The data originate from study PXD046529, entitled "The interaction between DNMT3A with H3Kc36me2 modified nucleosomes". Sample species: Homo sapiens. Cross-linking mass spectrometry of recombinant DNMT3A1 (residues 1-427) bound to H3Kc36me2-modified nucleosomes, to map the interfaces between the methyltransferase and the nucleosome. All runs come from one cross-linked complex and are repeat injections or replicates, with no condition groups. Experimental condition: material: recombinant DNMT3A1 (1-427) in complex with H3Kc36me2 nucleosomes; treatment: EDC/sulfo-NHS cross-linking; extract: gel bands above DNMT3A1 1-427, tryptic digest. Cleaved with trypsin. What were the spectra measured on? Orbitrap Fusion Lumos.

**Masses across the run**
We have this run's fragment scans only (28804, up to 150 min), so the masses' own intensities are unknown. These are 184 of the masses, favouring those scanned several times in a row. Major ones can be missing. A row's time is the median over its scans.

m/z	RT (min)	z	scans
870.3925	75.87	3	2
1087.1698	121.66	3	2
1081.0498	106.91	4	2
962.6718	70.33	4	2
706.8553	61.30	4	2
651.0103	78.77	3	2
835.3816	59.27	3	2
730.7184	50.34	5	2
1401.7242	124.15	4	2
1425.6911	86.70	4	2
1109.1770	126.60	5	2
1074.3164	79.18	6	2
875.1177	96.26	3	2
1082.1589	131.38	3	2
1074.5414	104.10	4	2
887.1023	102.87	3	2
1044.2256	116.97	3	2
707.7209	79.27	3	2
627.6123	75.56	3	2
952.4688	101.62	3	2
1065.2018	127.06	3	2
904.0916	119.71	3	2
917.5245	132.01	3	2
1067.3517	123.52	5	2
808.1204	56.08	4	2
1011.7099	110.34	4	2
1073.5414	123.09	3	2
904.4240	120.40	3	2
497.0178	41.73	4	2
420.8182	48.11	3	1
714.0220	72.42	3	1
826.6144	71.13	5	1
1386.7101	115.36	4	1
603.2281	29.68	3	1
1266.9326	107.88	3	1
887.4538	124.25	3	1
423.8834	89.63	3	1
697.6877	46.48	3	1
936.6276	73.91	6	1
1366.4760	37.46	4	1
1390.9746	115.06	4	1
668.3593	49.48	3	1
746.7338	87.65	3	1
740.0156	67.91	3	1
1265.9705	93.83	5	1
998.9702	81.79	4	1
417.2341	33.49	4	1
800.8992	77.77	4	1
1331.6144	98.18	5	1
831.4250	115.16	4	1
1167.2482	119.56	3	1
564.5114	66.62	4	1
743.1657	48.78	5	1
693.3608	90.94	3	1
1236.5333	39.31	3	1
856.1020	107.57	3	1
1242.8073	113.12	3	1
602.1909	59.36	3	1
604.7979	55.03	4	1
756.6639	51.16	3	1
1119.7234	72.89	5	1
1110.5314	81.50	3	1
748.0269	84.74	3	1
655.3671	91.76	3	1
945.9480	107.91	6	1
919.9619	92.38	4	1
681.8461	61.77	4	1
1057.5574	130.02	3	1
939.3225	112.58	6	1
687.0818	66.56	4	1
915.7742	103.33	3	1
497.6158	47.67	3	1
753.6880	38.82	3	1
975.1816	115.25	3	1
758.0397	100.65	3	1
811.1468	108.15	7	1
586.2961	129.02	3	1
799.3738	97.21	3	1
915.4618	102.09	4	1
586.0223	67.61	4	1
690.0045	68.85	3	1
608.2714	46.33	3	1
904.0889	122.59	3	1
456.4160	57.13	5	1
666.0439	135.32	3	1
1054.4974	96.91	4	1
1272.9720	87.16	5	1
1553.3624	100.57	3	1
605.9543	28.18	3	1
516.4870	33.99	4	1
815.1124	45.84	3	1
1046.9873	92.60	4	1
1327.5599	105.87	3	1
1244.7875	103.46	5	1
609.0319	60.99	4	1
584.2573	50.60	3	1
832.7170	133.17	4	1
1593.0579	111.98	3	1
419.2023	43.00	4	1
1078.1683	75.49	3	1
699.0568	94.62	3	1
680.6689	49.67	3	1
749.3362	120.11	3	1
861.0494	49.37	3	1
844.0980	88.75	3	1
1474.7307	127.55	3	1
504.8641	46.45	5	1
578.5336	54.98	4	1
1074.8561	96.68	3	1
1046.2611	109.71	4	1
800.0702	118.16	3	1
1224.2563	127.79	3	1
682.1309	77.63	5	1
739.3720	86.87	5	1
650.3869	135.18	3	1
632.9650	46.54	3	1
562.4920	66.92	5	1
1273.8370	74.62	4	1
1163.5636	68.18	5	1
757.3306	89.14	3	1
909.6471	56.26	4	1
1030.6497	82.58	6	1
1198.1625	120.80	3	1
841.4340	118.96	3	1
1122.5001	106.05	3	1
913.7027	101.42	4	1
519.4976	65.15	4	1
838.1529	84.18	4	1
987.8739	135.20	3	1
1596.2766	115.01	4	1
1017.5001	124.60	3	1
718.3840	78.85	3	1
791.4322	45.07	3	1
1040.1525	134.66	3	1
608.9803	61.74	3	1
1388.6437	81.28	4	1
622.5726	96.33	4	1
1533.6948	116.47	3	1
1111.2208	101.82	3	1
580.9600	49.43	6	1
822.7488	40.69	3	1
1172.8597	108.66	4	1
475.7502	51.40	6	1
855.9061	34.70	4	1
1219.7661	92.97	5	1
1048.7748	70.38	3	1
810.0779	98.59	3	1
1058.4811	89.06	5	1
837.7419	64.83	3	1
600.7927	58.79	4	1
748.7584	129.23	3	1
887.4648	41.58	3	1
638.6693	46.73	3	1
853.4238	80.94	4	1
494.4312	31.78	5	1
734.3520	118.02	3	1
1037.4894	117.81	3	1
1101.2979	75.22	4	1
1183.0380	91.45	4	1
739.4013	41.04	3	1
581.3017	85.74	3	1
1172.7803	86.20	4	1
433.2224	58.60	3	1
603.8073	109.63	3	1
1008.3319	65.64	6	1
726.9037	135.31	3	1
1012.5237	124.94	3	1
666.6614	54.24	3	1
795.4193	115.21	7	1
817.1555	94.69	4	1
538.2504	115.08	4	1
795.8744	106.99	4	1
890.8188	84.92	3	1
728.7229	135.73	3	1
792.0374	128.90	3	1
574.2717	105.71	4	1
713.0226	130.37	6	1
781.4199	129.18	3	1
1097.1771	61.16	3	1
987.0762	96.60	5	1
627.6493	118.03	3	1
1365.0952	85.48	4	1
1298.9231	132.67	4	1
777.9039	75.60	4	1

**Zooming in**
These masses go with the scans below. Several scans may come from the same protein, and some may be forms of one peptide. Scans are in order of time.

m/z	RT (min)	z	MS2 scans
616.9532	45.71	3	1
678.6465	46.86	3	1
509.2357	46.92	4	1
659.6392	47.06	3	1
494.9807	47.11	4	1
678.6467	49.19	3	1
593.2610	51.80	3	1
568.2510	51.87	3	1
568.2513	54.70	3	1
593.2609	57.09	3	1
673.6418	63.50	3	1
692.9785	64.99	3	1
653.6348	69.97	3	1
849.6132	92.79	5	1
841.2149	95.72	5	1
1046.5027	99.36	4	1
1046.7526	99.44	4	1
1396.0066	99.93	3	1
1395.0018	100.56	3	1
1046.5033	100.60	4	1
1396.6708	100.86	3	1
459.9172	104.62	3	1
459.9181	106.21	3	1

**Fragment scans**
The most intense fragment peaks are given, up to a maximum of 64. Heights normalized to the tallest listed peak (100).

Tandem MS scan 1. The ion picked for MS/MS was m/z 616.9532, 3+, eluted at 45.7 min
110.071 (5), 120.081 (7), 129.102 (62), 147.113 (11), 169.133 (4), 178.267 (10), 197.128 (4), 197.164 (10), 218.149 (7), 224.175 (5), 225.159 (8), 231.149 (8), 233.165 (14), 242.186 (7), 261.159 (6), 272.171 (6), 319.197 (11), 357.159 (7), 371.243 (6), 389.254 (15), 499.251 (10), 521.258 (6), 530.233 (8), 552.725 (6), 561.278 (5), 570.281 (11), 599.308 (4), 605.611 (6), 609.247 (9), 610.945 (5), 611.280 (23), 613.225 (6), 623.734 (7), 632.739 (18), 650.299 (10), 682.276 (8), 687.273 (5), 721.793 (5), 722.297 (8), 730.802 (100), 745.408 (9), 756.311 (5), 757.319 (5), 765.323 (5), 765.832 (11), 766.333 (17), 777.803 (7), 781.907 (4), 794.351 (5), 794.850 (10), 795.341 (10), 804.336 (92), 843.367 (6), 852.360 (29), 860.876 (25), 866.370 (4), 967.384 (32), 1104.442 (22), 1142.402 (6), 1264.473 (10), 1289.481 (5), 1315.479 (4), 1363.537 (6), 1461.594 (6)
ID: KLFPVC[+57.0215]HDSDESDTAK
Confidence: 0.99
Next best: n/a
Assignments: 147.113 y1, 218.149 y2, 319.197 y3, 521.258 y5, 650.299 y6, 765.323 y7, 852.360 y8, 967.384 y9, 1104.442 y10, 552.725 y10 2+, 1264.473 y11, 632.739 y11 2+, 1363.537 y12, 682.276 y12 2+, 730.802 y13 2+, 804.336 y14 2+, 860.876 y15 2+, 242.186 b2, 389.254 b3, 745.408 b6, 499.251 b8 2+, 765.832 b13 2+, 129.102 y1-H2O, 623.734 y11-H2O 2+, 721.793 y13-H2O 2+, 224.175 b2-H2O, 225.159 b2-NH3, 371.243 b3-H2O, 757.319 b13-NH3 2+, 610.945 precursor-H2O 3+, 611.280 precursor-NH3 3+, 169.133 internal PV-CO, 197.128 internal PV, 233.165 internal LF-CO, 261.159 internal LF, 357.159 internal PVC[+57.0215], 609.247 internal PVC[+57.0215]HD, 110.071 immonium H, 120.081 immonium F, 766.333 b13 2+ M+1

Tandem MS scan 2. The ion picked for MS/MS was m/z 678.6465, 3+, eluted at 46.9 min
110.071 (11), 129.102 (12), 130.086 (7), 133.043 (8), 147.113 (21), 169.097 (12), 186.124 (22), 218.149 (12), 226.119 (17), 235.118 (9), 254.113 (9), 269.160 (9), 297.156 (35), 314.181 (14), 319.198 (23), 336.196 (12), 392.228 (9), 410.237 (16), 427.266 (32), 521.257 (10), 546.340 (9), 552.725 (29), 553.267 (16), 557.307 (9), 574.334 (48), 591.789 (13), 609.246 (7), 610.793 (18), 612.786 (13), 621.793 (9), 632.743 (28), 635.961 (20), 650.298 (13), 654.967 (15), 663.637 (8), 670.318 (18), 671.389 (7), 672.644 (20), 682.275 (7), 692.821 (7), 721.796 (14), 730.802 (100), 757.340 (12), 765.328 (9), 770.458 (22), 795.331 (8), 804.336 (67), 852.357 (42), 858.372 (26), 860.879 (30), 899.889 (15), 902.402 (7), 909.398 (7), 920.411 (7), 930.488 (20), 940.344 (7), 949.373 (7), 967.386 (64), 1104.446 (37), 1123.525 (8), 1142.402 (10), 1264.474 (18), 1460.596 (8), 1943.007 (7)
ID: [+57.0215]-AGKLFPVC[+57.0215]HDSDESDTAK
Confidence: 0.35
Next best: AGK[+57.0215]LFPVC[+57.0215]HDSDESDTAK, probability 0.35
Too few site-determining ions to place the modification firmly.
Assignments, taking the likeliest candidate: 147.113 y1, 218.149 y2, 319.198 y3, 521.257 y5, 650.298 y6, 765.328 y7, 852.357 y8, 967.386 y9, 1104.446 y10, 552.725 y10 2+, 1264.474 y11, 632.743 y11 2+, 682.275 y12 2+, 1460.596 y13, 730.802 y13 2+, 804.336 y14 2+, 860.879 y15 2+, 635.961 y17 3+, 314.181 b3, 427.266 b4, 574.334 b5, 671.389 b6, 336.196 b6 2+, 770.458 b7, 930.488 b8, 591.789 b10 2+, 692.821 b12 2+, 757.340 b13 2+, 858.372 b15 2+, 129.102 y1-H2O, 130.086 y1-NH3, 949.373 y9-H2O, 721.796 y13-H2O 2+, 795.331 y14-H2O 2+, 297.156 b3-NH3, 410.237 b4-NH3, 557.307 b5-NH3, 899.889 b16-H2O 2+, 546.340 a5, 672.644 precursor-H2O 3+, 186.124 internal GK, 609.246 internal PVC[+57.0215]HD, 110.071 immonium H, 133.043 immonium C(cam)

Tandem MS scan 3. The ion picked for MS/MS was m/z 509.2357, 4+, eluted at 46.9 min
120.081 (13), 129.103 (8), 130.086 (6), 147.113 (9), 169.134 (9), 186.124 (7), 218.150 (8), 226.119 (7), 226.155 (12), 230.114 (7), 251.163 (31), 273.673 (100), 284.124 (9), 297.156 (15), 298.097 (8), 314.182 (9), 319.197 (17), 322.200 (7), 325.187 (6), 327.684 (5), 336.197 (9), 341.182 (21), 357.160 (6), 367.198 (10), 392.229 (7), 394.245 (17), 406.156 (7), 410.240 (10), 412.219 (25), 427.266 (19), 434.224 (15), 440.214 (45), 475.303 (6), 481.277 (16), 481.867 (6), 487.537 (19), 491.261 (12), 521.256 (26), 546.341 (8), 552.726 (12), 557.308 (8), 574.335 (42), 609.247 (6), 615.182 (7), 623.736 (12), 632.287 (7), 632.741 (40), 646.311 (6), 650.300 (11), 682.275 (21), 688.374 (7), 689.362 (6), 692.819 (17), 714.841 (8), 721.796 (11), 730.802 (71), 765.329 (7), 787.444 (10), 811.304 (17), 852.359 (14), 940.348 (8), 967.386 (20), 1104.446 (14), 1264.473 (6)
ID: AGK[+57.0215]LFPVC[+57.0215]HDSDESDTAK
Confidence: 0.45
Next best: [+57.0215]-AGKLFPVC[+57.0215]HDSDESDTAK, probability 0.25
Too few site-determining ions to place the modification firmly.
Assignments, taking the likeliest candidate: 147.113 y1, 218.150 y2, 319.197 y3, 434.224 y4, 521.256 y5, 650.300 y6, 765.329 y7, 852.359 y8, 967.386 y9, 1104.446 y10, 552.726 y10 2+, 1264.473 y11, 632.741 y11 2+, 682.275 y12 2+, 730.802 y13 2+, 487.537 y13 3+, 314.182 b3, 427.266 b4, 574.335 b5, 336.197 b6 2+, 692.819 b12 2+, 129.103 y1-H2O, 130.086 y1-NH3, 632.287 y6-H2O, 623.736 y11-H2O 2+, 721.796 y13-H2O 2+, 297.156 b3-NH3, 410.240 b4-NH3, 557.308 b5-NH3, 327.684 b6-NH3 2+, 546.341 a5, 298.097 internal C[+57.0215]H, 357.160 internal PVC[+57.0215], 609.247 internal PVC[+57.0215]HD, 120.081 immonium F

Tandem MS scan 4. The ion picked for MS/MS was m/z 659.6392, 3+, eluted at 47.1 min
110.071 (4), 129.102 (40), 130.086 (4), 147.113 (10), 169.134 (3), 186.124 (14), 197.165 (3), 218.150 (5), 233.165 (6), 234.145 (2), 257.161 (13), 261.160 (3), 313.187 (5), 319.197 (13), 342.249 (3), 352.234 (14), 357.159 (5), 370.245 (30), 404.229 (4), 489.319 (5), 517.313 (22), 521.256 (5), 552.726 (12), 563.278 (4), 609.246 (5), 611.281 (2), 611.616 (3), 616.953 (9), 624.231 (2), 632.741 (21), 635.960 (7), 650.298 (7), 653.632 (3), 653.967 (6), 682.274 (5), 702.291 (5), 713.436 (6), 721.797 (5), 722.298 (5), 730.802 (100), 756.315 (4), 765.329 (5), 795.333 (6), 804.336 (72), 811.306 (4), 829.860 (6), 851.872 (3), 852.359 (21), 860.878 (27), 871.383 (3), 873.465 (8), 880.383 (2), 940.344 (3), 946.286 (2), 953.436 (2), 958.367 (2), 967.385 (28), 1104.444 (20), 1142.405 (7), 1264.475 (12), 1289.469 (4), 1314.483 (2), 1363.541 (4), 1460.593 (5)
Against scan 1, this peptide measures about 128.06 Da heavier. Shared peaks include scan 1's y10 2+, y11, y11 2+, y12, y12 2+, y13 2+, y14 2+ and y15 2+. Shifted by that mass, divided by the ion's charge: scan 1's b2 to 370.245 (b4 here), b3 to 517.313 (b5 here), b6 to 873.465 (b8 here), b8 2+ to 563.278 (b10 2+ here), b13 2+ to 829.860 (b15 2+ here).
ID: AGKLFPVC[+57.0215]HDSDESDTAK
Confidence: 0.99
Next best: n/a
Assignments: 147.113 y1, 218.150 y2, 319.197 y3, 521.256 y5, 650.298 y6, 765.329 y7, 852.359 y8, 967.385 y9, 1104.444 y10, 552.726 y10 2+, 1264.475 y11, 632.741 y11 2+, 1363.541 y12, 682.274 y12 2+, 1460.593 y13, 730.802 y13 2+, 804.336 y14 2+, 860.878 y15 2+, 616.953 y16 3+, 953.436 y17 2+, 635.960 y17 3+, 257.161 b3, 370.245 b4, 517.313 b5, 713.436 b7, 873.465 b8, 563.278 b10 2+, 829.860 b15 2+, 880.383 b16 2+, 129.102 y1-H2O, 130.086 y1-NH3, 624.231 y11-NH3 2+, 721.797 y13-H2O 2+, 795.333 y14-H2O 2+, 851.872 y15-H2O 2+, 352.234 b4-H2O, 871.383 b16-H2O 2+, 342.249 a4, 489.319 a5, 653.632 precursor-H2O 3+, 653.967 precursor-NH3 3+, 186.124 internal GK, 233.165 internal LF-CO, 261.160 internal LF, 357.159 internal PVC[+57.0215], 609.246 internal PVC[+57.0215]HD, 110.071 immonium H, 722.298 y13-H2O 2+ M+1

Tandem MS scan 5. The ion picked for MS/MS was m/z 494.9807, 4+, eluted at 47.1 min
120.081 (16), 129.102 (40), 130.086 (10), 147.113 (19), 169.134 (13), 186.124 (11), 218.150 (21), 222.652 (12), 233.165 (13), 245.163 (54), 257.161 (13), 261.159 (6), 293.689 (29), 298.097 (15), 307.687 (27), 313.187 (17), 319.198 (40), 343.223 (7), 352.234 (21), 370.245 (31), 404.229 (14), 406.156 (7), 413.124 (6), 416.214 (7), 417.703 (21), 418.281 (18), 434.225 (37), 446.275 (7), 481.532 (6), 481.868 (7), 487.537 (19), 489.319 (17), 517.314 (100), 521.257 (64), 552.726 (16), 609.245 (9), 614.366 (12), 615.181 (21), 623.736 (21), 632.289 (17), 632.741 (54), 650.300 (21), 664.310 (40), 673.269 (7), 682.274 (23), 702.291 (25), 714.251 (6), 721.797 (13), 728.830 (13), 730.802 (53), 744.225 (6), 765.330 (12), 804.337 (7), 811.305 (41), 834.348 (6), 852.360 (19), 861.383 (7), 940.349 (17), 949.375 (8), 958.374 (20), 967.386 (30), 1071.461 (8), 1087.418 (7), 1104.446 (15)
Same neutral mass as scan 4, in a different charge state and at about the same time. Recurring here: that scan's y8, y9, y10, y10 2+, y11 2+, y12 2+, y13 2+ and y14 2+.
ID: AGKLFPVC[+57.0215]HDSDESDTAK
Confidence: 0.99
Next best: n/a
Assignments: 147.113 y1, 218.150 y2, 319.198 y3, 434.225 y4, 521.257 y5, 650.300 y6, 765.330 y7, 852.360 y8, 967.386 y9, 1104.446 y10, 552.726 y10 2+, 632.741 y11 2+, 682.274 y12 2+, 730.802 y13 2+, 487.537 y13 3+, 804.337 y14 2+, 257.161 b3, 370.245 b4, 517.314 b5, 614.366 b6, 307.687 b6 2+, 664.310 b12 2+, 728.830 b13 2+, 129.102 y1-H2O, 130.086 y1-NH3, 416.214 y4-H2O, 632.289 y6-H2O, 834.348 y8-H2O, 949.375 y9-H2O, 1087.418 y10-NH3, 623.736 y11-H2O 2+, 673.269 y12-H2O 2+, 721.797 y13-H2O 2+, 120.081 b3-H2O 2+, 352.234 b4-H2O, 489.319 a5, 186.124 internal GK, 233.165 internal LF-CO, 261.159 internal LF, 298.097 internal C[+57.0215]H, 413.124 internal C[+57.0215]HD, 446.275 internal GKLF, 609.245 internal PVC[+57.0215]HD

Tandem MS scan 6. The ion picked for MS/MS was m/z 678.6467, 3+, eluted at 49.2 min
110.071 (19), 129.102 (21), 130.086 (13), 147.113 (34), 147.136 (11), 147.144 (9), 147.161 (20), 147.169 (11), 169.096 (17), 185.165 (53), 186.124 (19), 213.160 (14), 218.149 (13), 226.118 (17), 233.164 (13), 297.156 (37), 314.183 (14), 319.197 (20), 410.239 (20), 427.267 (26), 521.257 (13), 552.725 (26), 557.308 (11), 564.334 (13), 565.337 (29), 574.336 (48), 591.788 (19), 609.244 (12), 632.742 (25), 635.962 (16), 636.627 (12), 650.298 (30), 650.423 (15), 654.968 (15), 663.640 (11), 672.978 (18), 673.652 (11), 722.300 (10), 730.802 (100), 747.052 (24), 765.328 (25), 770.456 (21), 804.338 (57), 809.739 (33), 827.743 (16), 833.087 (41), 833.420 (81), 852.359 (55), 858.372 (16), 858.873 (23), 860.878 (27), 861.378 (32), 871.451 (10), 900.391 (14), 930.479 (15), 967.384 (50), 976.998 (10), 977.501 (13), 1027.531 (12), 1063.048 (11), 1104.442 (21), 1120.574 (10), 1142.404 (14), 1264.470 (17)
ID: AGK[+57.0215]LFPVC[+57.0215]HDSDESDTAK
Confidence: 0.40
Next best: [+57.0215]-AGKLFPVC[+57.0215]HDSDESDTAK, probability 0.30
Too few site-determining ions to place the modification firmly.
Assignments, taking the likeliest candidate: 147.113 y1, 218.149 y2, 319.197 y3, 521.257 y5, 650.298 y6, 765.328 y7, 852.359 y8, 967.384 y9, 1104.442 y10, 552.725 y10 2+, 1264.470 y11, 632.742 y11 2+, 730.802 y13 2+, 804.338 y14 2+, 860.878 y15 2+, 635.962 y16 3+, 654.968 y17 3+, 314.183 b3, 427.267 b4, 574.336 b5, 770.456 b7, 930.479 b8, 591.788 b10 2+, 858.372 b15 2+, 129.102 y1-H2O, 130.086 y1-NH3, 297.156 b3-NH3, 410.239 b4-NH3, 557.308 b5-NH3, 609.244 internal PVC[+57.0215]HD, 110.071 immonium H, 858.873 b15 2+ M+1, 861.378 y15 2+ M+1

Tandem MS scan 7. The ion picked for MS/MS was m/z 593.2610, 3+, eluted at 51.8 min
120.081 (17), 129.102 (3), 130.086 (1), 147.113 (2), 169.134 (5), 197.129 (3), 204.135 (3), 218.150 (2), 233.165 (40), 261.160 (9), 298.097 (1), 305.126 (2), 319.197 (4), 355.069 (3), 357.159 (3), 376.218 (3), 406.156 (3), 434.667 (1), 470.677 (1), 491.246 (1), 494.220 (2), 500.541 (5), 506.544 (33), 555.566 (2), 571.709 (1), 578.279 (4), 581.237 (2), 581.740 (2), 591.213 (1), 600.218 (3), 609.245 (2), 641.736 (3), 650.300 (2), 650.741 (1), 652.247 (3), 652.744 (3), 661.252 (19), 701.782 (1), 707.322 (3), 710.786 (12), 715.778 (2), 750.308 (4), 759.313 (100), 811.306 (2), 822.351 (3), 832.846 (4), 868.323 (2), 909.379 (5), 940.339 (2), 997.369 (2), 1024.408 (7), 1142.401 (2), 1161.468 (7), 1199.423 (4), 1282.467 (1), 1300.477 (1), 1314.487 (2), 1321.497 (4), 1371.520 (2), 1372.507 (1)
Against scan 1, this peptide measures about 71.08 Da lighter. Shared peaks include scan 1's y1, y2 and y3.
ID: LFPVC[+57.0215]HDSDESD[+57.0215]TAK
Confidence: 0.70
Next best: n/a
Assignments: 147.113 y1, 218.150 y2, 319.197 y3, 491.246 y4, 578.279 y5, 707.322 y6, 822.351 y7, 909.379 y8, 1024.408 y9, 1161.468 y10, 581.237 y10 2+, 1321.497 y11, 661.252 y11 2+, 710.786 y12 2+, 759.313 y13 2+, 506.544 y13 3+, 832.846 y14 2+, 555.566 y14 3+, 261.160 b2, 129.102 y1-H2O, 130.086 y1-NH3, 652.247 y11-H2O 2+, 652.744 y11-NH3 2+, 701.782 y12-H2O 2+, 750.308 y13-H2O 2+, 233.165 a2, 169.134 internal PV-CO, 197.129 internal PV, 298.097 internal C[+57.0215]H, 357.159 internal PVC[+57.0215], 494.220 internal PVC[+57.0215]H, 609.245 internal PVC[+57.0215]HD, 120.081 immonium F, 581.740 y10 2+ M+1

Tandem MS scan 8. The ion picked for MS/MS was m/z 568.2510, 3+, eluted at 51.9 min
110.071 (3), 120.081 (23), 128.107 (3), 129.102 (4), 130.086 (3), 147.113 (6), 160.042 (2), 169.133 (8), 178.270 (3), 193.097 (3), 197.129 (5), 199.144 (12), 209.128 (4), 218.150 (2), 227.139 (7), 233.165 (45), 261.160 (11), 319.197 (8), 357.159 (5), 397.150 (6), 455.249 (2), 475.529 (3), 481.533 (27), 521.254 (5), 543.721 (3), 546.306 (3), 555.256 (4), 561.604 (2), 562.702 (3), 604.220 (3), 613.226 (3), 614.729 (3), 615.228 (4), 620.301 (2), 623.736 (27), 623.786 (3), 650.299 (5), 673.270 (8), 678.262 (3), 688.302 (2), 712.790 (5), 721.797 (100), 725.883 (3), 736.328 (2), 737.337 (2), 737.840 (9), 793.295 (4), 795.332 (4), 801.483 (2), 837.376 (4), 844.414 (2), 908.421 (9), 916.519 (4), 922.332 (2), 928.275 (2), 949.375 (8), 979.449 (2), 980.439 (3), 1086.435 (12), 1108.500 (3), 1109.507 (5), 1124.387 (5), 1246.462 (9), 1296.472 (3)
ID: LFPVC[+57.0215]HD[-18.0106]SDESDTAK
Confidence: 0.30
Next best: LFPVC[+57.0215]HDSD[-18.0106]ESDTAK, probability 0.30; LFPVC[+57.0215]HDS[-18.0106]DESDTAK, probability 0.25
Too few site-determining ions to place the modification firmly.
Assignments, taking the likeliest candidate: 147.113 y1, 218.150 y2, 319.197 y3, 521.254 y5, 650.299 y6, 949.375 y9, 1086.435 y10, 543.721 y10 2+, 1246.462 y11, 623.736 y11 2+, 673.270 y12 2+, 721.797 y13 2+, 481.533 y13 3+, 795.332 y14 2+, 261.160 b2, 129.102 y1-H2O, 130.086 y1-NH3, 614.729 y11-H2O 2+, 615.228 y11-NH3 2+, 712.790 y13-H2O 2+, 233.165 a2, 169.133 internal PV-CO, 197.129 internal PV, 357.159 internal PVC[+57.0215], 678.262 internal PVC[+57.0215]HD[-18.0106]S, 110.071 immonium H, 120.081 immonium F

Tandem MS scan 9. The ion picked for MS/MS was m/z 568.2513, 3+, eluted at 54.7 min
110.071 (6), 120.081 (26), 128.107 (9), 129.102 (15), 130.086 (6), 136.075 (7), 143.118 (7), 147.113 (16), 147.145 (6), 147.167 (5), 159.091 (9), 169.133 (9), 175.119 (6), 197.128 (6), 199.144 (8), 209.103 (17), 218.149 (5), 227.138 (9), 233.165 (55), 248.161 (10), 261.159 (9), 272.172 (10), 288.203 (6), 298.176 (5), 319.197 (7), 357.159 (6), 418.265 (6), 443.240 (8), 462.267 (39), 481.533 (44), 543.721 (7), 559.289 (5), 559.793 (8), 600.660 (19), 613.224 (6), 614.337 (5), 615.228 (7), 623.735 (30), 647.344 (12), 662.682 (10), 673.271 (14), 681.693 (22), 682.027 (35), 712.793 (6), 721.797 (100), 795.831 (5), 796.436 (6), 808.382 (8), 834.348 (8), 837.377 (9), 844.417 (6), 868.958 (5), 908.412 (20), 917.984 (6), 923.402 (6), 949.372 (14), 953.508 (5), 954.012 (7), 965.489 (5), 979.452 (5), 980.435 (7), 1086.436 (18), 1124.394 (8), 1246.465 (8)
ID: LFPVC[+57.0215]HDSDE[-18.0106]SDTAK
Confidence: 0.20
Next best: LFPVC[+57.0215]HDSD[-18.0106]ESDTAK, probability 0.15; LFPVC[+57.0215]HDSDESD[-18.0106]TAK, probability 0.15; LFPVC[+57.0215]HDSDES[-18.0106]DTAK, probability 0.15
Too few site-determining ions to place the modification firmly.
Assignments, taking the likeliest candidate: 147.113 y1, 218.149 y2, 319.197 y3, 834.348 y8, 949.372 y9, 1086.436 y10, 543.721 y10 2+, 1246.465 y11, 623.735 y11 2+, 673.271 y12 2+, 721.797 y13 2+, 481.533 y13 3+, 261.159 b2, 129.102 y1-H2O, 130.086 y1-NH3, 209.103 y4-NH3 2+, 615.228 y11-NH3 2+, 712.793 y13-H2O 2+, 233.165 a2, 169.133 internal PV-CO, 197.128 internal PV, 357.159 internal PVC[+57.0215], 110.071 immonium H, 120.081 immonium F

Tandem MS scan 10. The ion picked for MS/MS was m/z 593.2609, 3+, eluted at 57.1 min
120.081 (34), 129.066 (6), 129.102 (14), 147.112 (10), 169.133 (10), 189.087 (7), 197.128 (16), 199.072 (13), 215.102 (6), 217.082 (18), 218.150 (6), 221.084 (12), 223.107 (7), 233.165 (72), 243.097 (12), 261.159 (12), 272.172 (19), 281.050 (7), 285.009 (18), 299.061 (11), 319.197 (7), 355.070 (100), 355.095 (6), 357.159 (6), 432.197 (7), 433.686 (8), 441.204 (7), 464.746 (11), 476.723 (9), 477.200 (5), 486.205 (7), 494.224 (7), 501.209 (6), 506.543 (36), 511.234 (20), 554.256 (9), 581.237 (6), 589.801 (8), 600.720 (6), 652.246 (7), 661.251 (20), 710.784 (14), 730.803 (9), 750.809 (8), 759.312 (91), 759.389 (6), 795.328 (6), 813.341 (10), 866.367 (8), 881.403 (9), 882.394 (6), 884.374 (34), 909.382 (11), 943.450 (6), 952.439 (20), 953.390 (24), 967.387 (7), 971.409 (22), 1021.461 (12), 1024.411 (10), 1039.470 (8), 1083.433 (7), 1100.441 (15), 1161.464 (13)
ID: LFPVC[+57.0215]HDSD[+57.0215]ESDTAK
Confidence: 0.25
Next best: LFPVC[+57.0215]HDSDE[+57.0215]SDTAK, probability 0.25; LFPVC[+57.0215]HDSDESD[+57.0215]TAK, probability 0.25
Too few site-determining ions to place the modification firmly.
Assignments, taking the likeliest candidate: 147.112 y1, 218.150 y2, 319.197 y3, 909.382 y8, 1024.411 y9, 1161.464 y10, 581.237 y10 2+, 661.251 y11 2+, 710.784 y12 2+, 759.312 y13 2+, 506.543 y13 3+, 261.159 b2, 129.102 y1-H2O, 652.246 y11-H2O 2+, 233.165 a2, 357.159 internal PVC[+57.0215], 120.081 immonium F

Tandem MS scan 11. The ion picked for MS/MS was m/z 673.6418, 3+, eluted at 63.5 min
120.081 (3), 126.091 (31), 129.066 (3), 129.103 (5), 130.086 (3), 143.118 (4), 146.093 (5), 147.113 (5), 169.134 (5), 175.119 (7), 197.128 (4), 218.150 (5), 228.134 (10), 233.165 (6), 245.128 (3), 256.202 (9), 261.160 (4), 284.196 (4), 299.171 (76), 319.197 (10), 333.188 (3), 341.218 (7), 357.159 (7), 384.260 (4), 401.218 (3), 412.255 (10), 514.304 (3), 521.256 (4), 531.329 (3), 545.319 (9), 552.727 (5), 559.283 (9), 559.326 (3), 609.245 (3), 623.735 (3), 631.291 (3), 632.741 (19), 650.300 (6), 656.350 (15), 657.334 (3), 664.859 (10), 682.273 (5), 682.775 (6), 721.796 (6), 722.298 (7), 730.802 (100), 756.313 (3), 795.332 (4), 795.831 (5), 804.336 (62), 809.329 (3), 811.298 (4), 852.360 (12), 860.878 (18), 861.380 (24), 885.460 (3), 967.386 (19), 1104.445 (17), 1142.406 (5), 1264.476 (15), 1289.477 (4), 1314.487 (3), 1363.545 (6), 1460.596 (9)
Against scan 4, the neutral mass is about 42.01 Da heavier. The peaks in common include scan 4's y11, y11 2+, y12, y12 2+, y13, y13 2+, y14 2+ and y15 2+. Shifted by that mass: that scan's b3 to 299.171, b4 to 412.255, b5 to 559.326.
ID: AGK[+42.0106]LFPVC[+57.0215]HDSDESDTAK
Confidence: 0.90
Next best: n/a
Assignments: 147.113 y1, 218.150 y2, 319.197 y3, 521.256 y5, 650.300 y6, 852.360 y8, 967.386 y9, 1104.445 y10, 552.727 y10 2+, 1264.476 y11, 632.741 y11 2+, 1363.545 y12, 682.273 y12 2+, 1460.596 y13, 730.802 y13 2+, 804.336 y14 2+, 860.878 y15 2+, 129.066 b2, 299.171 b3, 412.255 b4, 559.326 b5, 129.103 y1-H2O, 130.086 y1-NH3, 623.735 y11-H2O 2+, 721.796 y13-H2O 2+, 795.332 y14-H2O 2+, 795.831 y14-NH3 2+, 384.260 a4, 531.329 a5, 169.134 internal PV-CO, 197.128 internal PV, 228.134 internal GK[+42.0106], 233.165 internal LF-CO, 245.128 internal FP, 256.202 internal K[+42.0106]L-CO, 261.160 internal LF, 284.196 internal K[+42.0106]L, 341.218 internal GK[+42.0106]L, 357.159 internal PVC[+57.0215], 609.245 internal PVC[+57.0215]HD, 120.081 immonium F, 126.091 immonium K(ac)-NH3, 143.118 immonium K(ac), 682.775 y12 2+ M+1, 722.298 y13-H2O 2+ M+1, 861.380 y15 2+ M+1

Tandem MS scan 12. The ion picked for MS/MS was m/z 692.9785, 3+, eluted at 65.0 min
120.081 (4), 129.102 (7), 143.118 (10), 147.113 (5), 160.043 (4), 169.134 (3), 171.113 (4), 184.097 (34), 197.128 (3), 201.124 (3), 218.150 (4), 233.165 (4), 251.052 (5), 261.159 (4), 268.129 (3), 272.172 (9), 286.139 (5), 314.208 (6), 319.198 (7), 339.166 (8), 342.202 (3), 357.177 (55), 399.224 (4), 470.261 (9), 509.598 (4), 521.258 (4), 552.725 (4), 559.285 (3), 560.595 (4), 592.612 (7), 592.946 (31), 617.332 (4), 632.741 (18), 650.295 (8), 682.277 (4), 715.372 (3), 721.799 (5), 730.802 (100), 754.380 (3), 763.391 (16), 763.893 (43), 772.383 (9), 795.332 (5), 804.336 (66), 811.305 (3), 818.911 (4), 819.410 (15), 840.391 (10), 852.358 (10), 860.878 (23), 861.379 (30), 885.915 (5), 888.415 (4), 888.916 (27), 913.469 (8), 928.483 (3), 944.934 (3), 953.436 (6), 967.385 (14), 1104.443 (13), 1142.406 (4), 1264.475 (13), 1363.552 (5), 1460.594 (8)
Compared with scan 4, the neutral mass is about 100.02 Da heavier. Recurring here: scan 4's y11, y11 2+, y12, y12 2+, y13, y13 2+, y14 2+ and y15 2+. Moved by the same mass: scan 4's b3 to 357.177, b4 to 470.261, b5 to 617.332.
ID: AGK[+100.0160]LFPVC[+57.0215]HDSDESDTAK
Confidence: 0.90
Next best: n/a
Assignments: 147.113 y1, 218.150 y2, 319.198 y3, 521.258 y5, 650.295 y6, 852.358 y8, 967.385 y9, 1104.443 y10, 552.725 y10 2+, 1264.475 y11, 632.741 y11 2+, 1363.552 y12, 682.277 y12 2+, 1460.594 y13, 730.802 y13 2+, 804.336 y14 2+, 860.878 y15 2+, 357.177 b3, 470.261 b4, 617.332 b5, 129.102 y1-H2O, 201.124 y2-NH3, 721.799 y13-H2O 2+, 795.332 y14-H2O 2+, 339.166 b3-H2O, 169.134 internal PV-CO, 197.128 internal PV, 233.165 internal LF-CO, 261.159 internal LF, 286.139 internal GK[+100.0160], 314.208 internal K[+100.0160]L-CO, 342.202 internal K[+100.0160]L, 399.224 internal GK[+100.0160]L, 120.081 immonium F, 861.379 y15 2+ M+1

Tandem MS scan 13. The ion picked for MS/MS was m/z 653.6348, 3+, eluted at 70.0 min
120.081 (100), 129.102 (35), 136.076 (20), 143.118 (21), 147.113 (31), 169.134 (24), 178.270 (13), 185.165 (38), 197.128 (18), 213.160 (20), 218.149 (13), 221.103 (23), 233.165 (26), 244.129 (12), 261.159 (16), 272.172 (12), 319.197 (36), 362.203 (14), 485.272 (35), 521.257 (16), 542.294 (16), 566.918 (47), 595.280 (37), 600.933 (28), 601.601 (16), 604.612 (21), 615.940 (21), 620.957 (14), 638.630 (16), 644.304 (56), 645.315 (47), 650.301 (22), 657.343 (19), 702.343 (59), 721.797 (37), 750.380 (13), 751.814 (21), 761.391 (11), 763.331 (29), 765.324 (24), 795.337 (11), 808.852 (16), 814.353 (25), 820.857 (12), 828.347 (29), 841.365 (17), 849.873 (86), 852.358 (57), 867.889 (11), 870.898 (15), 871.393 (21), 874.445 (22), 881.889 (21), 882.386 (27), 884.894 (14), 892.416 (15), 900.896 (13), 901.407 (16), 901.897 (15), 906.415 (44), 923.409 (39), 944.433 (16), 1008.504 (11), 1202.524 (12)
Relative to scan 5, the neutral mass is about 18.01 Da lighter. The peaks in common include that scan's y1, y2, y3, y5, y6, y7 and y8. Moved by the same mass, divided by the ion's charge: scan 5's y13 2+ to 721.797, y14 2+ to 795.337.
ID: AGKLFPVC[+57.0215]HD[-18.0106]SDESDTAK
Confidence: 0.85
Next best: n/a
Assignments: 147.113 y1, 218.149 y2, 319.197 y3, 521.257 y5, 650.301 y6, 765.324 y7, 852.358 y8, 721.797 y13 2+, 795.337 y14 2+, 944.433 y17 2+, 763.331 b14 2+, 820.857 b15 2+, 871.393 b16 2+, 129.102 y1-H2O, 120.081 b3-H2O 2+

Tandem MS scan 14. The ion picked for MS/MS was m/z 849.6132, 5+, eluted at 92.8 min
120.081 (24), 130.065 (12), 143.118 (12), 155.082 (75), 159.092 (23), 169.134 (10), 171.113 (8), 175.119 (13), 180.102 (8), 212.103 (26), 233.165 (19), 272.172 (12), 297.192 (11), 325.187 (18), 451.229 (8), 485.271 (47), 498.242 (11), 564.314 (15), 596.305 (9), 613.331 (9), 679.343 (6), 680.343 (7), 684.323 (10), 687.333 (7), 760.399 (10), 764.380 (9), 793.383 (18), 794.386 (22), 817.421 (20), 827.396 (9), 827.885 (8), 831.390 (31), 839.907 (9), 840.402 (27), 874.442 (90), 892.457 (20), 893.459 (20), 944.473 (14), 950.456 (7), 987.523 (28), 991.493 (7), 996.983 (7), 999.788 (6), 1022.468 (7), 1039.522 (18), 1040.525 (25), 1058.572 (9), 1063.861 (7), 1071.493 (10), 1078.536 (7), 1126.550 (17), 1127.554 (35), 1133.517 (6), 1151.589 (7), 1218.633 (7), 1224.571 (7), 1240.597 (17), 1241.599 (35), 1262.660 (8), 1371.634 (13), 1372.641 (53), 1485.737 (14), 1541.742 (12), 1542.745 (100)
ID: [+42.0106]-LFPVC[+57.0215]HDSDESDTAKAVEVQNKPM[+15.9949]IEWALGGFQPSGPK selected as M+1
Confidence: 0.30
Next best: LFPVC[+57.0215]HDSDESDTAK[+42.0106]AVEVQNKPM[+15.9949]IEWALGGFQPSGPK selected as M+1, probability 0.20; LFPVC[+57.0215]HDSDESDTAKAVEVQNK[+42.0106]PM[+15.9949]IEWALGGFQPSGPK selected as M+1, probability 0.05
Too few site-determining ions to place the modification firmly.
Assignments, taking the likeliest candidate: 485.271 y5, 613.331 y6, 760.399 y7, 817.421 y8, 874.442 y9, 987.523 y10, 1058.572 y11, 596.305 y6-NH3, 120.081 immonium F, 159.092 immonium W

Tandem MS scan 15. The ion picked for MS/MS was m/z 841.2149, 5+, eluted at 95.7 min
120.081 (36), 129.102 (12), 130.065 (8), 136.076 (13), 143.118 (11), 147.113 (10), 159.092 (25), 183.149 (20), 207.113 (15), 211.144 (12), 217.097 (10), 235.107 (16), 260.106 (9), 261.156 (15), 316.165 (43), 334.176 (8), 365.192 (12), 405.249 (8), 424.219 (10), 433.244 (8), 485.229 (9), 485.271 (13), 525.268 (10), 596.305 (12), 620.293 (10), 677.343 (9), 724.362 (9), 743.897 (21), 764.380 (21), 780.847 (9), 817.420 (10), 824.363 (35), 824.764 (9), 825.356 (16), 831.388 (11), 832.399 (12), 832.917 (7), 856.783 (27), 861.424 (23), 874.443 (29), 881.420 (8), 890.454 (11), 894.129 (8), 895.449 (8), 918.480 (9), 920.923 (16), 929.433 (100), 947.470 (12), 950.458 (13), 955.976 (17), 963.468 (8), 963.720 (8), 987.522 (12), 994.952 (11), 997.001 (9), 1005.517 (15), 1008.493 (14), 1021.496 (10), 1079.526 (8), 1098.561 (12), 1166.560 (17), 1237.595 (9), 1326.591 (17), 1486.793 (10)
ID: LFPVC[+57.0215]HDSDESDTAKAVEVQNKPM[+15.9949]IEWALGGFQPSGPK selected as M+1
Confidence: 0.45
Next best: n/a
Assignments: 147.113 y1, 485.271 y5, 817.420 y8, 874.443 y9, 987.522 y10, 743.897 y14 2+, 261.156 b2, 129.102 y1-H2O, 596.305 y6-NH3, 120.081 immonium F, 159.092 immonium W

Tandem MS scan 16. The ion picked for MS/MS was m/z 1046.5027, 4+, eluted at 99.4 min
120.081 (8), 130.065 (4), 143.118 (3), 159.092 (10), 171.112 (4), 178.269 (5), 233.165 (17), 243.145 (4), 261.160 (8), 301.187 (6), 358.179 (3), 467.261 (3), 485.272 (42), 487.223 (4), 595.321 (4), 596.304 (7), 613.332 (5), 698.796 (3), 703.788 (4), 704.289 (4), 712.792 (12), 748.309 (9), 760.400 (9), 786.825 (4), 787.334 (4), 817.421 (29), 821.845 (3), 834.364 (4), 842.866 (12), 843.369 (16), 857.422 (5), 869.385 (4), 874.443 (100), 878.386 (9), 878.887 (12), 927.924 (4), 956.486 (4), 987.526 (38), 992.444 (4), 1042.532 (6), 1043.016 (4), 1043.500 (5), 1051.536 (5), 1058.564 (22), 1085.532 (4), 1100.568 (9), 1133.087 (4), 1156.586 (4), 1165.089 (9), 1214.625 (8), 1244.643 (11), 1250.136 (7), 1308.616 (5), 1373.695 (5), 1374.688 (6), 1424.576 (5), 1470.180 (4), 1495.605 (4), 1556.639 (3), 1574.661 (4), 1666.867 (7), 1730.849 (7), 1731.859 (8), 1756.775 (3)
ID: none found

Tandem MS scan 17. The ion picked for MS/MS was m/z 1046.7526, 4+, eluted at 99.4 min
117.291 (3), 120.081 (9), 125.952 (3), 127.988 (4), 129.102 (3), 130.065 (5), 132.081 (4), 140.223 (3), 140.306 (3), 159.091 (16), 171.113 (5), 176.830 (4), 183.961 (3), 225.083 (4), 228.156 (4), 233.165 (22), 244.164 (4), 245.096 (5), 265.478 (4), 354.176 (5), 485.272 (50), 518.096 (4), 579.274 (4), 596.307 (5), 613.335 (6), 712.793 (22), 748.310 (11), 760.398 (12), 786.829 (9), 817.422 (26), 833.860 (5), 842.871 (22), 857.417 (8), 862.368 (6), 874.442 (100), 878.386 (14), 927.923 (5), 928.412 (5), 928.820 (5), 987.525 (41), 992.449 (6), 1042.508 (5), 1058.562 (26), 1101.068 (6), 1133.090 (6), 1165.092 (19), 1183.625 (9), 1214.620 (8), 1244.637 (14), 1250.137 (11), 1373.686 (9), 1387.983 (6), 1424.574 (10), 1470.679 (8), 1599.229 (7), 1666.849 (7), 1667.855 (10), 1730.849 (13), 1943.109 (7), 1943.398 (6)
ID: not identified

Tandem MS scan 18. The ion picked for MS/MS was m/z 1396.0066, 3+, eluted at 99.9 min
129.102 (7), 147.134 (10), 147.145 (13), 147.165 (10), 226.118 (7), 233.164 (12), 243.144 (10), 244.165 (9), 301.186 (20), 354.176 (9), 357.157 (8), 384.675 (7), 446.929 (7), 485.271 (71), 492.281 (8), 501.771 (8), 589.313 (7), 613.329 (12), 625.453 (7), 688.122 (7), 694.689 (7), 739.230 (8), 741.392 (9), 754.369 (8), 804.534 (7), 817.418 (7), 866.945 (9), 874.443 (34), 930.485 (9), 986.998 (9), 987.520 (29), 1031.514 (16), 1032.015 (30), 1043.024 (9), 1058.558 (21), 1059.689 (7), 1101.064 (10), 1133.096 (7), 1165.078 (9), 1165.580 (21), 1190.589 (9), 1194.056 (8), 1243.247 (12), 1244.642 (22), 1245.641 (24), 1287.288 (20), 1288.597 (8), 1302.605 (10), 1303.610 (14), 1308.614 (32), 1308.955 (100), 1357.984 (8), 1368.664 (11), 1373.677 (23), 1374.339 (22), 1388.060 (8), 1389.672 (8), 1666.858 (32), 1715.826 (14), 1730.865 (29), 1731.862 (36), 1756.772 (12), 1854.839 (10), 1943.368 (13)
ID: LFPVC[+57.0215]HDSDESDTAKAVEVQNKPMIEWALGGFQPSGPK selected as M+1
Confidence: 0.85
Next best: n/a
Assignments: 244.165 y2, 301.186 y3, 485.271 y5, 613.329 y6, 817.418 y8, 874.443 y9, 987.520 y10, 1058.558 y11, 1244.642 y12, 1373.677 y13, 1043.024 y19 2+, 1308.955 y36 3+, 1357.984 y37 3+, 754.369 b6, 129.102 y1-H2O, 1854.839 b17-H2O, 233.164 a2, 1389.672 precursor-H2O 3+, 357.157 internal PVC[+57.0215], 1245.641 y12 M+1

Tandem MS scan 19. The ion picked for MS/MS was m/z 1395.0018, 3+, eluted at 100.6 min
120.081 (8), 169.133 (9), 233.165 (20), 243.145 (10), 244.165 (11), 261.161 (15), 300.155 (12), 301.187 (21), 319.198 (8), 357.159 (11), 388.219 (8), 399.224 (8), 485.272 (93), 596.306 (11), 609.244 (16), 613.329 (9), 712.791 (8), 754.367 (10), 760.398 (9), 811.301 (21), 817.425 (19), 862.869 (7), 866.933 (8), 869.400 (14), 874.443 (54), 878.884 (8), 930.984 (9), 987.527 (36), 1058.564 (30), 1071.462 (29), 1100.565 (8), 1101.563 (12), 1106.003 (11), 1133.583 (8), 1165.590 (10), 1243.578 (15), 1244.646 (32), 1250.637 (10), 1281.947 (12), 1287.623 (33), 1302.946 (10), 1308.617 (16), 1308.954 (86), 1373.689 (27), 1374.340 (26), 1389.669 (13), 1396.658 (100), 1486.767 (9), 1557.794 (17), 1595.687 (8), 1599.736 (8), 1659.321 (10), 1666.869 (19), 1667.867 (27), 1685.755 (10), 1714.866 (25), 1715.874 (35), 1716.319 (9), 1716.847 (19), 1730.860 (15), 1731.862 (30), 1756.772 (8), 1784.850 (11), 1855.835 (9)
ID: LFPVC[+57.0215]HDSDESDTAKAVE[-18.0106]VQNKPM[+15.9949]IEWALGGFQPSGPK
Confidence: 0.25
Next best: LFPVC[+57.0215]HDSDE[-18.0106]SDTAKAVEVQNKPM[+15.9949]IEWALGGFQPSGPK, probability 0.20; LFPVC[+57.0215]HDSDESD[-18.0106]TAKAVEVQNKPM[+15.9949]IEWALGGFQPSGPK, probability 0.15; LFPVC[+57.0215]HDSDES[-18.0106]DTAKAVEVQNKPM[+15.9949]IEWALGGFQPSGPK, probability 0.15
Too few site-determining ions to place the modification firmly.
Assignments, taking the likeliest candidate: 244.165 y2, 301.187 y3, 388.219 y4, 485.272 y5, 613.329 y6, 760.398 y7, 817.425 y8, 874.443 y9, 987.527 y10, 1058.564 y11, 1244.646 y12, 1373.689 y13, 1486.767 y14, 1730.860 y16, 1100.565 y20 2+, 261.161 b2, 754.367 b6, 869.400 b7, 1071.462 b9, 1106.003 b20 2+, 596.306 y6-NH3, 1666.869 y16-CH4SO, 1756.772 b16-NH3, 878.884 b16-NH3 2+, 1855.835 b17-NH3, 1396.658 b25-H2O 2+, 233.165 a2, 243.145 internal NK, 357.159 internal PVC[+57.0215], 609.244 internal PVC[+57.0215]HD, 120.081 immonium F, 1667.867 y16-CH4SO M+1, 1731.862 y16 M+1

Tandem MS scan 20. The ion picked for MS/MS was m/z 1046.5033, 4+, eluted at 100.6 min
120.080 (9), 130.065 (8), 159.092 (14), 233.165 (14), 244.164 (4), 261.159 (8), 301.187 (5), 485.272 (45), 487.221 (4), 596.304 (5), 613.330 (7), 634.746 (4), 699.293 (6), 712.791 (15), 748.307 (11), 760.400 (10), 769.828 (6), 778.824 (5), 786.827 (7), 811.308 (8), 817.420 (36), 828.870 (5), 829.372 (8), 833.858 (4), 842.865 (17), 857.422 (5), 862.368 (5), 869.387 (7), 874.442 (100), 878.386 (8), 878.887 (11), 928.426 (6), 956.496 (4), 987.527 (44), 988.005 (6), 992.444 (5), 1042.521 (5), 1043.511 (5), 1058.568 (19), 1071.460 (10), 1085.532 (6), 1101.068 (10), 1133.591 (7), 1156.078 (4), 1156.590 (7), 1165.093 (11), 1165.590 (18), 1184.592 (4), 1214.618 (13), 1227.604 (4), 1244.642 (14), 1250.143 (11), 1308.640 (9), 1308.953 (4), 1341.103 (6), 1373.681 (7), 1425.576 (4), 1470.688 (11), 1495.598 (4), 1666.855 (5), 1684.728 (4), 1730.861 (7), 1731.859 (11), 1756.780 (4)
ID: LFPVC[+57.0215]HDSDE[-18.0106]SDTAKAVEVQNKPM[+15.9949]IEWALGGFQPSGPK
Confidence: 0.25
Next best: LFPVC[+57.0215]HDSDESD[-18.0106]TAKAVEVQNKPM[+15.9949]IEWALGGFQPSGPK, probability 0.20; LFPVC[+57.0215]HDSDES[-18.0106]DTAKAVEVQNKPM[+15.9949]IEWALGGFQPSGPK, probability 0.20; LFPVC[+57.0215]HDSDESDT[-18.0106]AKAVEVQNKPM[+15.9949]IEWALGGFQPSGPK, probability 0.15
Too few site-determining ions to place the modification firmly.
Assignments, taking the likeliest candidate: 244.164 y2, 301.187 y3, 485.272 y5, 613.330 y6, 760.400 y7, 817.420 y8, 874.442 y9, 987.527 y10, 1058.568 y11, 1244.642 y12, 1373.681 y13, 1730.861 y16, 1165.093 y21 2+, 1214.618 y22 2+, 1250.143 y23 2+, 261.159 b2, 869.387 b7, 1071.460 b9, 778.824 b14 2+, 1684.728 b15, 842.865 b15 2+, 878.386 b16 2+, 992.444 b18 2+, 596.304 y6-NH3, 857.422 y9-NH3, 1227.604 y12-NH3, 1666.855 y16-CH4SO, 1042.521 y19-NH3 2+, 1156.078 y21-H2O 2+, 1156.590 y21-NH3 2+, 833.858 b15-H2O 2+, 233.165 a2, 487.221 internal PM[+15.9949]IE, 120.080 immonium F, 159.092 immonium W, 878.887 b16 2+ M+1, 1165.590 y21 2+ M+1, 1731.859 y16 M+1

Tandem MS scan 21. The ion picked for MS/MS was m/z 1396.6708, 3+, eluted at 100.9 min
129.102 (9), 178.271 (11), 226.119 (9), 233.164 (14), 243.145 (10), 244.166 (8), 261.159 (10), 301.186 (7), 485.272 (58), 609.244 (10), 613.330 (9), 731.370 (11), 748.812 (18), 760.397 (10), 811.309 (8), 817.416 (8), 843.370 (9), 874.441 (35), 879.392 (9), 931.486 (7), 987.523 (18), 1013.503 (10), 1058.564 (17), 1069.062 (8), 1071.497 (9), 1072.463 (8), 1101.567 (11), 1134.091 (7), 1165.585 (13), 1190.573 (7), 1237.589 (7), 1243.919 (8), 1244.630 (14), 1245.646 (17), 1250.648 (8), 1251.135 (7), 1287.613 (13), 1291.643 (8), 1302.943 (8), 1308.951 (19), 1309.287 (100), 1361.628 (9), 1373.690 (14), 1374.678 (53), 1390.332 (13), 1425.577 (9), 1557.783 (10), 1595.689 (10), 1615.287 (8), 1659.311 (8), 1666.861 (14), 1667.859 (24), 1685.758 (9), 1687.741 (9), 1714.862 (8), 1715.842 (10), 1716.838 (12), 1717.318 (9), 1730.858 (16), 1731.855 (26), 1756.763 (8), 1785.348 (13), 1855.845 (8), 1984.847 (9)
ID: LFPVC[+57.0215]HDSDESDTAKAVEVQN[+0.9840]KPMIEWALGGFQPSGPK selected as M+2
Confidence: 0.70
Next best: LFPVC[+57.0215]HDSDESDTAKAVEVQ[+0.9840]NKPMIEWALGGFQPSGPK selected as M+2, probability 0.15
Assignments, taking the likeliest candidate: 244.166 y2, 301.186 y3, 485.272 y5, 613.330 y6, 760.397 y7, 817.416 y8, 874.441 y9, 987.523 y10, 1058.564 y11, 1244.630 y12, 1373.690 y13, 1714.862 y16, 1659.311 y31 2+, 1716.838 y32 2+, 1785.348 y33 2+, 1309.287 y36 3+, 261.159 b2, 129.102 y1-H2O, 243.145 b2-H2O, 843.370 b15-NH3 2+, 1756.763 b16-NH3, 1984.847 b18-NH3, 233.164 a2, 1390.332 precursor-NH3 3+, 609.244 internal PVC[+57.0215]HD

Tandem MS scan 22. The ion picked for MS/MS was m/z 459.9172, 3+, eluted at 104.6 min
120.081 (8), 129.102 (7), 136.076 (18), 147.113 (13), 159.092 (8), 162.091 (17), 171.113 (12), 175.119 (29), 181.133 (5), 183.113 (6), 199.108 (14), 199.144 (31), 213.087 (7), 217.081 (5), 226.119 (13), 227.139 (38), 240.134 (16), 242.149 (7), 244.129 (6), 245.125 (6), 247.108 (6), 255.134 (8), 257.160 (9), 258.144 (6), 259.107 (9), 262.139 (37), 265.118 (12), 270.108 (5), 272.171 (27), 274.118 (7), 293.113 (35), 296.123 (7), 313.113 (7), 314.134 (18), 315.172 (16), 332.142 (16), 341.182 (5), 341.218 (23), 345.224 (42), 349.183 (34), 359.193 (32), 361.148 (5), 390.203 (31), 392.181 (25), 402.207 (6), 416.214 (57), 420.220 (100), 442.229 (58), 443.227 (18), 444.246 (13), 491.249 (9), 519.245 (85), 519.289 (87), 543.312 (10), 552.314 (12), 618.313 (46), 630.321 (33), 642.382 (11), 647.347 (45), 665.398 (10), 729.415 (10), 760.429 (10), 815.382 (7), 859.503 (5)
ID: [+42.0106]-AIYEVLQVASSR
Confidence: 0.90
Next best: n/a
Assignments: 175.119 y1, 349.183 y3, 420.220 y4, 519.289 y5, 647.347 y6, 760.429 y7, 859.503 y8, 227.139 b2, 390.203 b3, 519.245 b4, 618.313 b5, 245.125 y2-NH3, 402.207 y4-H2O, 630.321 y6-NH3, 315.172 y6-H2O 2+, 199.144 a2, 491.249 a4, 171.113 internal VA, 240.134 internal VAS-H2O, 242.149 internal LQ, 258.144 internal VAS, 265.118 internal YE-CO, 293.113 internal YE, 341.218 internal VLQ, 392.181 internal YEV, 136.076 immonium Y

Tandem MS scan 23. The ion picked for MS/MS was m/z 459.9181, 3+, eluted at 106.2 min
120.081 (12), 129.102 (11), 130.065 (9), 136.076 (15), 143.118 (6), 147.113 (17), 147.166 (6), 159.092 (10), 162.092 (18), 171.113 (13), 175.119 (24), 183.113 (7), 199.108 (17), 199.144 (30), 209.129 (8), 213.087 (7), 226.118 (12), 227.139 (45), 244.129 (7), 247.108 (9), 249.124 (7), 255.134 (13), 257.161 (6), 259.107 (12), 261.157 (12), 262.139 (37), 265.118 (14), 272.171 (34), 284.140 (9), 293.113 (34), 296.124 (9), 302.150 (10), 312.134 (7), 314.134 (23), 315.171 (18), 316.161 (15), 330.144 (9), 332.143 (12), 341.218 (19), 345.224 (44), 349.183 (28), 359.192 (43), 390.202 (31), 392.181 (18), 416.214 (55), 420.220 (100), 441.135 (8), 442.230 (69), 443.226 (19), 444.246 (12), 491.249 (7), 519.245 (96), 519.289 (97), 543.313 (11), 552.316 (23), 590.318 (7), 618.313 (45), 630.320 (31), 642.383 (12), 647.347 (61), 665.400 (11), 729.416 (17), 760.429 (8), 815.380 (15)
The same precursor as scan 22, but 2 min later. Recurring here: scan 22's b4, b5, y1, y3, y4, y5, y6 and y7.
ID: [+42.0106]-AIYEVLQVASSR
Confidence: 0.85
Next best: n/a
Assignments: 175.119 y1, 349.183 y3, 420.220 y4, 519.289 y5, 647.347 y6, 760.429 y7, 227.139 b2, 390.202 b3, 519.245 b4, 618.313 b5, 630.320 y6-NH3, 315.171 y6-H2O 2+, 209.129 b2-H2O, 199.144 a2, 491.249 a4, 590.318 a5, 143.118 internal VA-CO, 171.113 internal VA, 265.118 internal YE-CO, 293.113 internal YE, 341.218 internal VLQ, 392.181 internal YEV, 136.076 immonium Y

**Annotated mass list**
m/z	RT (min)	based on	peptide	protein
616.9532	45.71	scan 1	KLFPVC[+57.0215]HDSDESDTAK	DNMT3A
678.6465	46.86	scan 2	[+57.0215]-AGKLFPVC[+57.0215]HDSDESDTAK (only a guess)	DNMT3A, if the peptide is right
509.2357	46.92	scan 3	AGK[+57.0215]LFPVC[+57.0215]HDSDESDTAK (only a guess)	DNMT3A, if the peptide is right
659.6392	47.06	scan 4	AGKLFPVC[+57.0215]HDSDESDTAK	DNMT3A
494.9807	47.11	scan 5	AGKLFPVC[+57.0215]HDSDESDTAK	DNMT3A
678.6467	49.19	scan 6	AGK[+57.0215]LFPVC[+57.0215]HDSDESDTAK (only a guess)	DNMT3A, if the peptide is right
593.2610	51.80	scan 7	LFPVC[+57.0215]HDSDESD[+57.0215]TAK (uncertain)	DNMT3A, if the peptide is right
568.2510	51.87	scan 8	LFPVC[+57.0215]HD[-18.0106]SDESDTAK (site uncertain)	DNMT3A
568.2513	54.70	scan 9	LFPVC[+57.0215]HDSDE[-18.0106]SDTAK (only a guess)	DNMT3A, if the peptide is right
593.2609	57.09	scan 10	LFPVC[+57.0215]HDSD[+57.0215]ESDTAK (only a guess)	DNMT3A, if the peptide is right
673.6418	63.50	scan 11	AGK[+42.0106]LFPVC[+57.0215]HDSDESDTAK	DNMT3A
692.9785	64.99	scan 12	AGK[+100.0160]LFPVC[+57.0215]HDSDESDTAK	DNMT3A
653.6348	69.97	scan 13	AGKLFPVC[+57.0215]HD[-18.0106]SDESDTAK	DNMT3A
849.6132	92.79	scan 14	[+42.0106]-LFPVC[+57.0215]HDSDESDTAKAVEVQNKPM[+15.9949]IEWALGGFQPSGPK selected as M+1 (only a guess)	DNMT3A, if the peptide is right
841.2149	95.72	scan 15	LFPVC[+57.0215]HDSDESDTAKAVEVQNKPM[+15.9949]IEWALGGFQPSGPK selected as M+1 (only a guess)	DNMT3A, if the peptide is right
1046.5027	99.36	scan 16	unknown	-
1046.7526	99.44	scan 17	unknown	-
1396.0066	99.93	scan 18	LFPVC[+57.0215]HDSDESDTAKAVEVQNKPMIEWALGGFQPSGPK selected as M+1	DNMT3A
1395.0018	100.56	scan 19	LFPVC[+57.0215]HDSDESDTAKAVE[-18.0106]VQNKPM[+15.9949]IEWALGGFQPSGPK (only a guess)	DNMT3A, if the peptide is right
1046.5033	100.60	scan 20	LFPVC[+57.0215]HDSDE[-18.0106]SDTAKAVEVQNKPM[+15.9949]IEWALGGFQPSGPK (only a guess)	DNMT3A, if the peptide is right
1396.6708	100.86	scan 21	LFPVC[+57.0215]HDSDESDTAKAVEVQN[+0.9840]KPMIEWALGGFQPSGPK selected as M+2 (uncertain)	DNMT3A
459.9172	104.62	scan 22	[+42.0106]-AIYEVLQVASSR	DNMT3A
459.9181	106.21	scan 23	[+42.0106]-AIYEVLQVASSR	DNMT3A

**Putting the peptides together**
- Scans 1, 4, 5, 8, 11, 12, 13, 18, 21, 22 and 23: 5 peptides of DNA (cytosine-5)-methyltransferase 3A (DNMT3A, Q9Y6K1). These scans cover residues 368-420 of its 912 residues. Scans 2, 3, 6, 7, 9, 10, 14, 15, 19 and 20 may belong here too.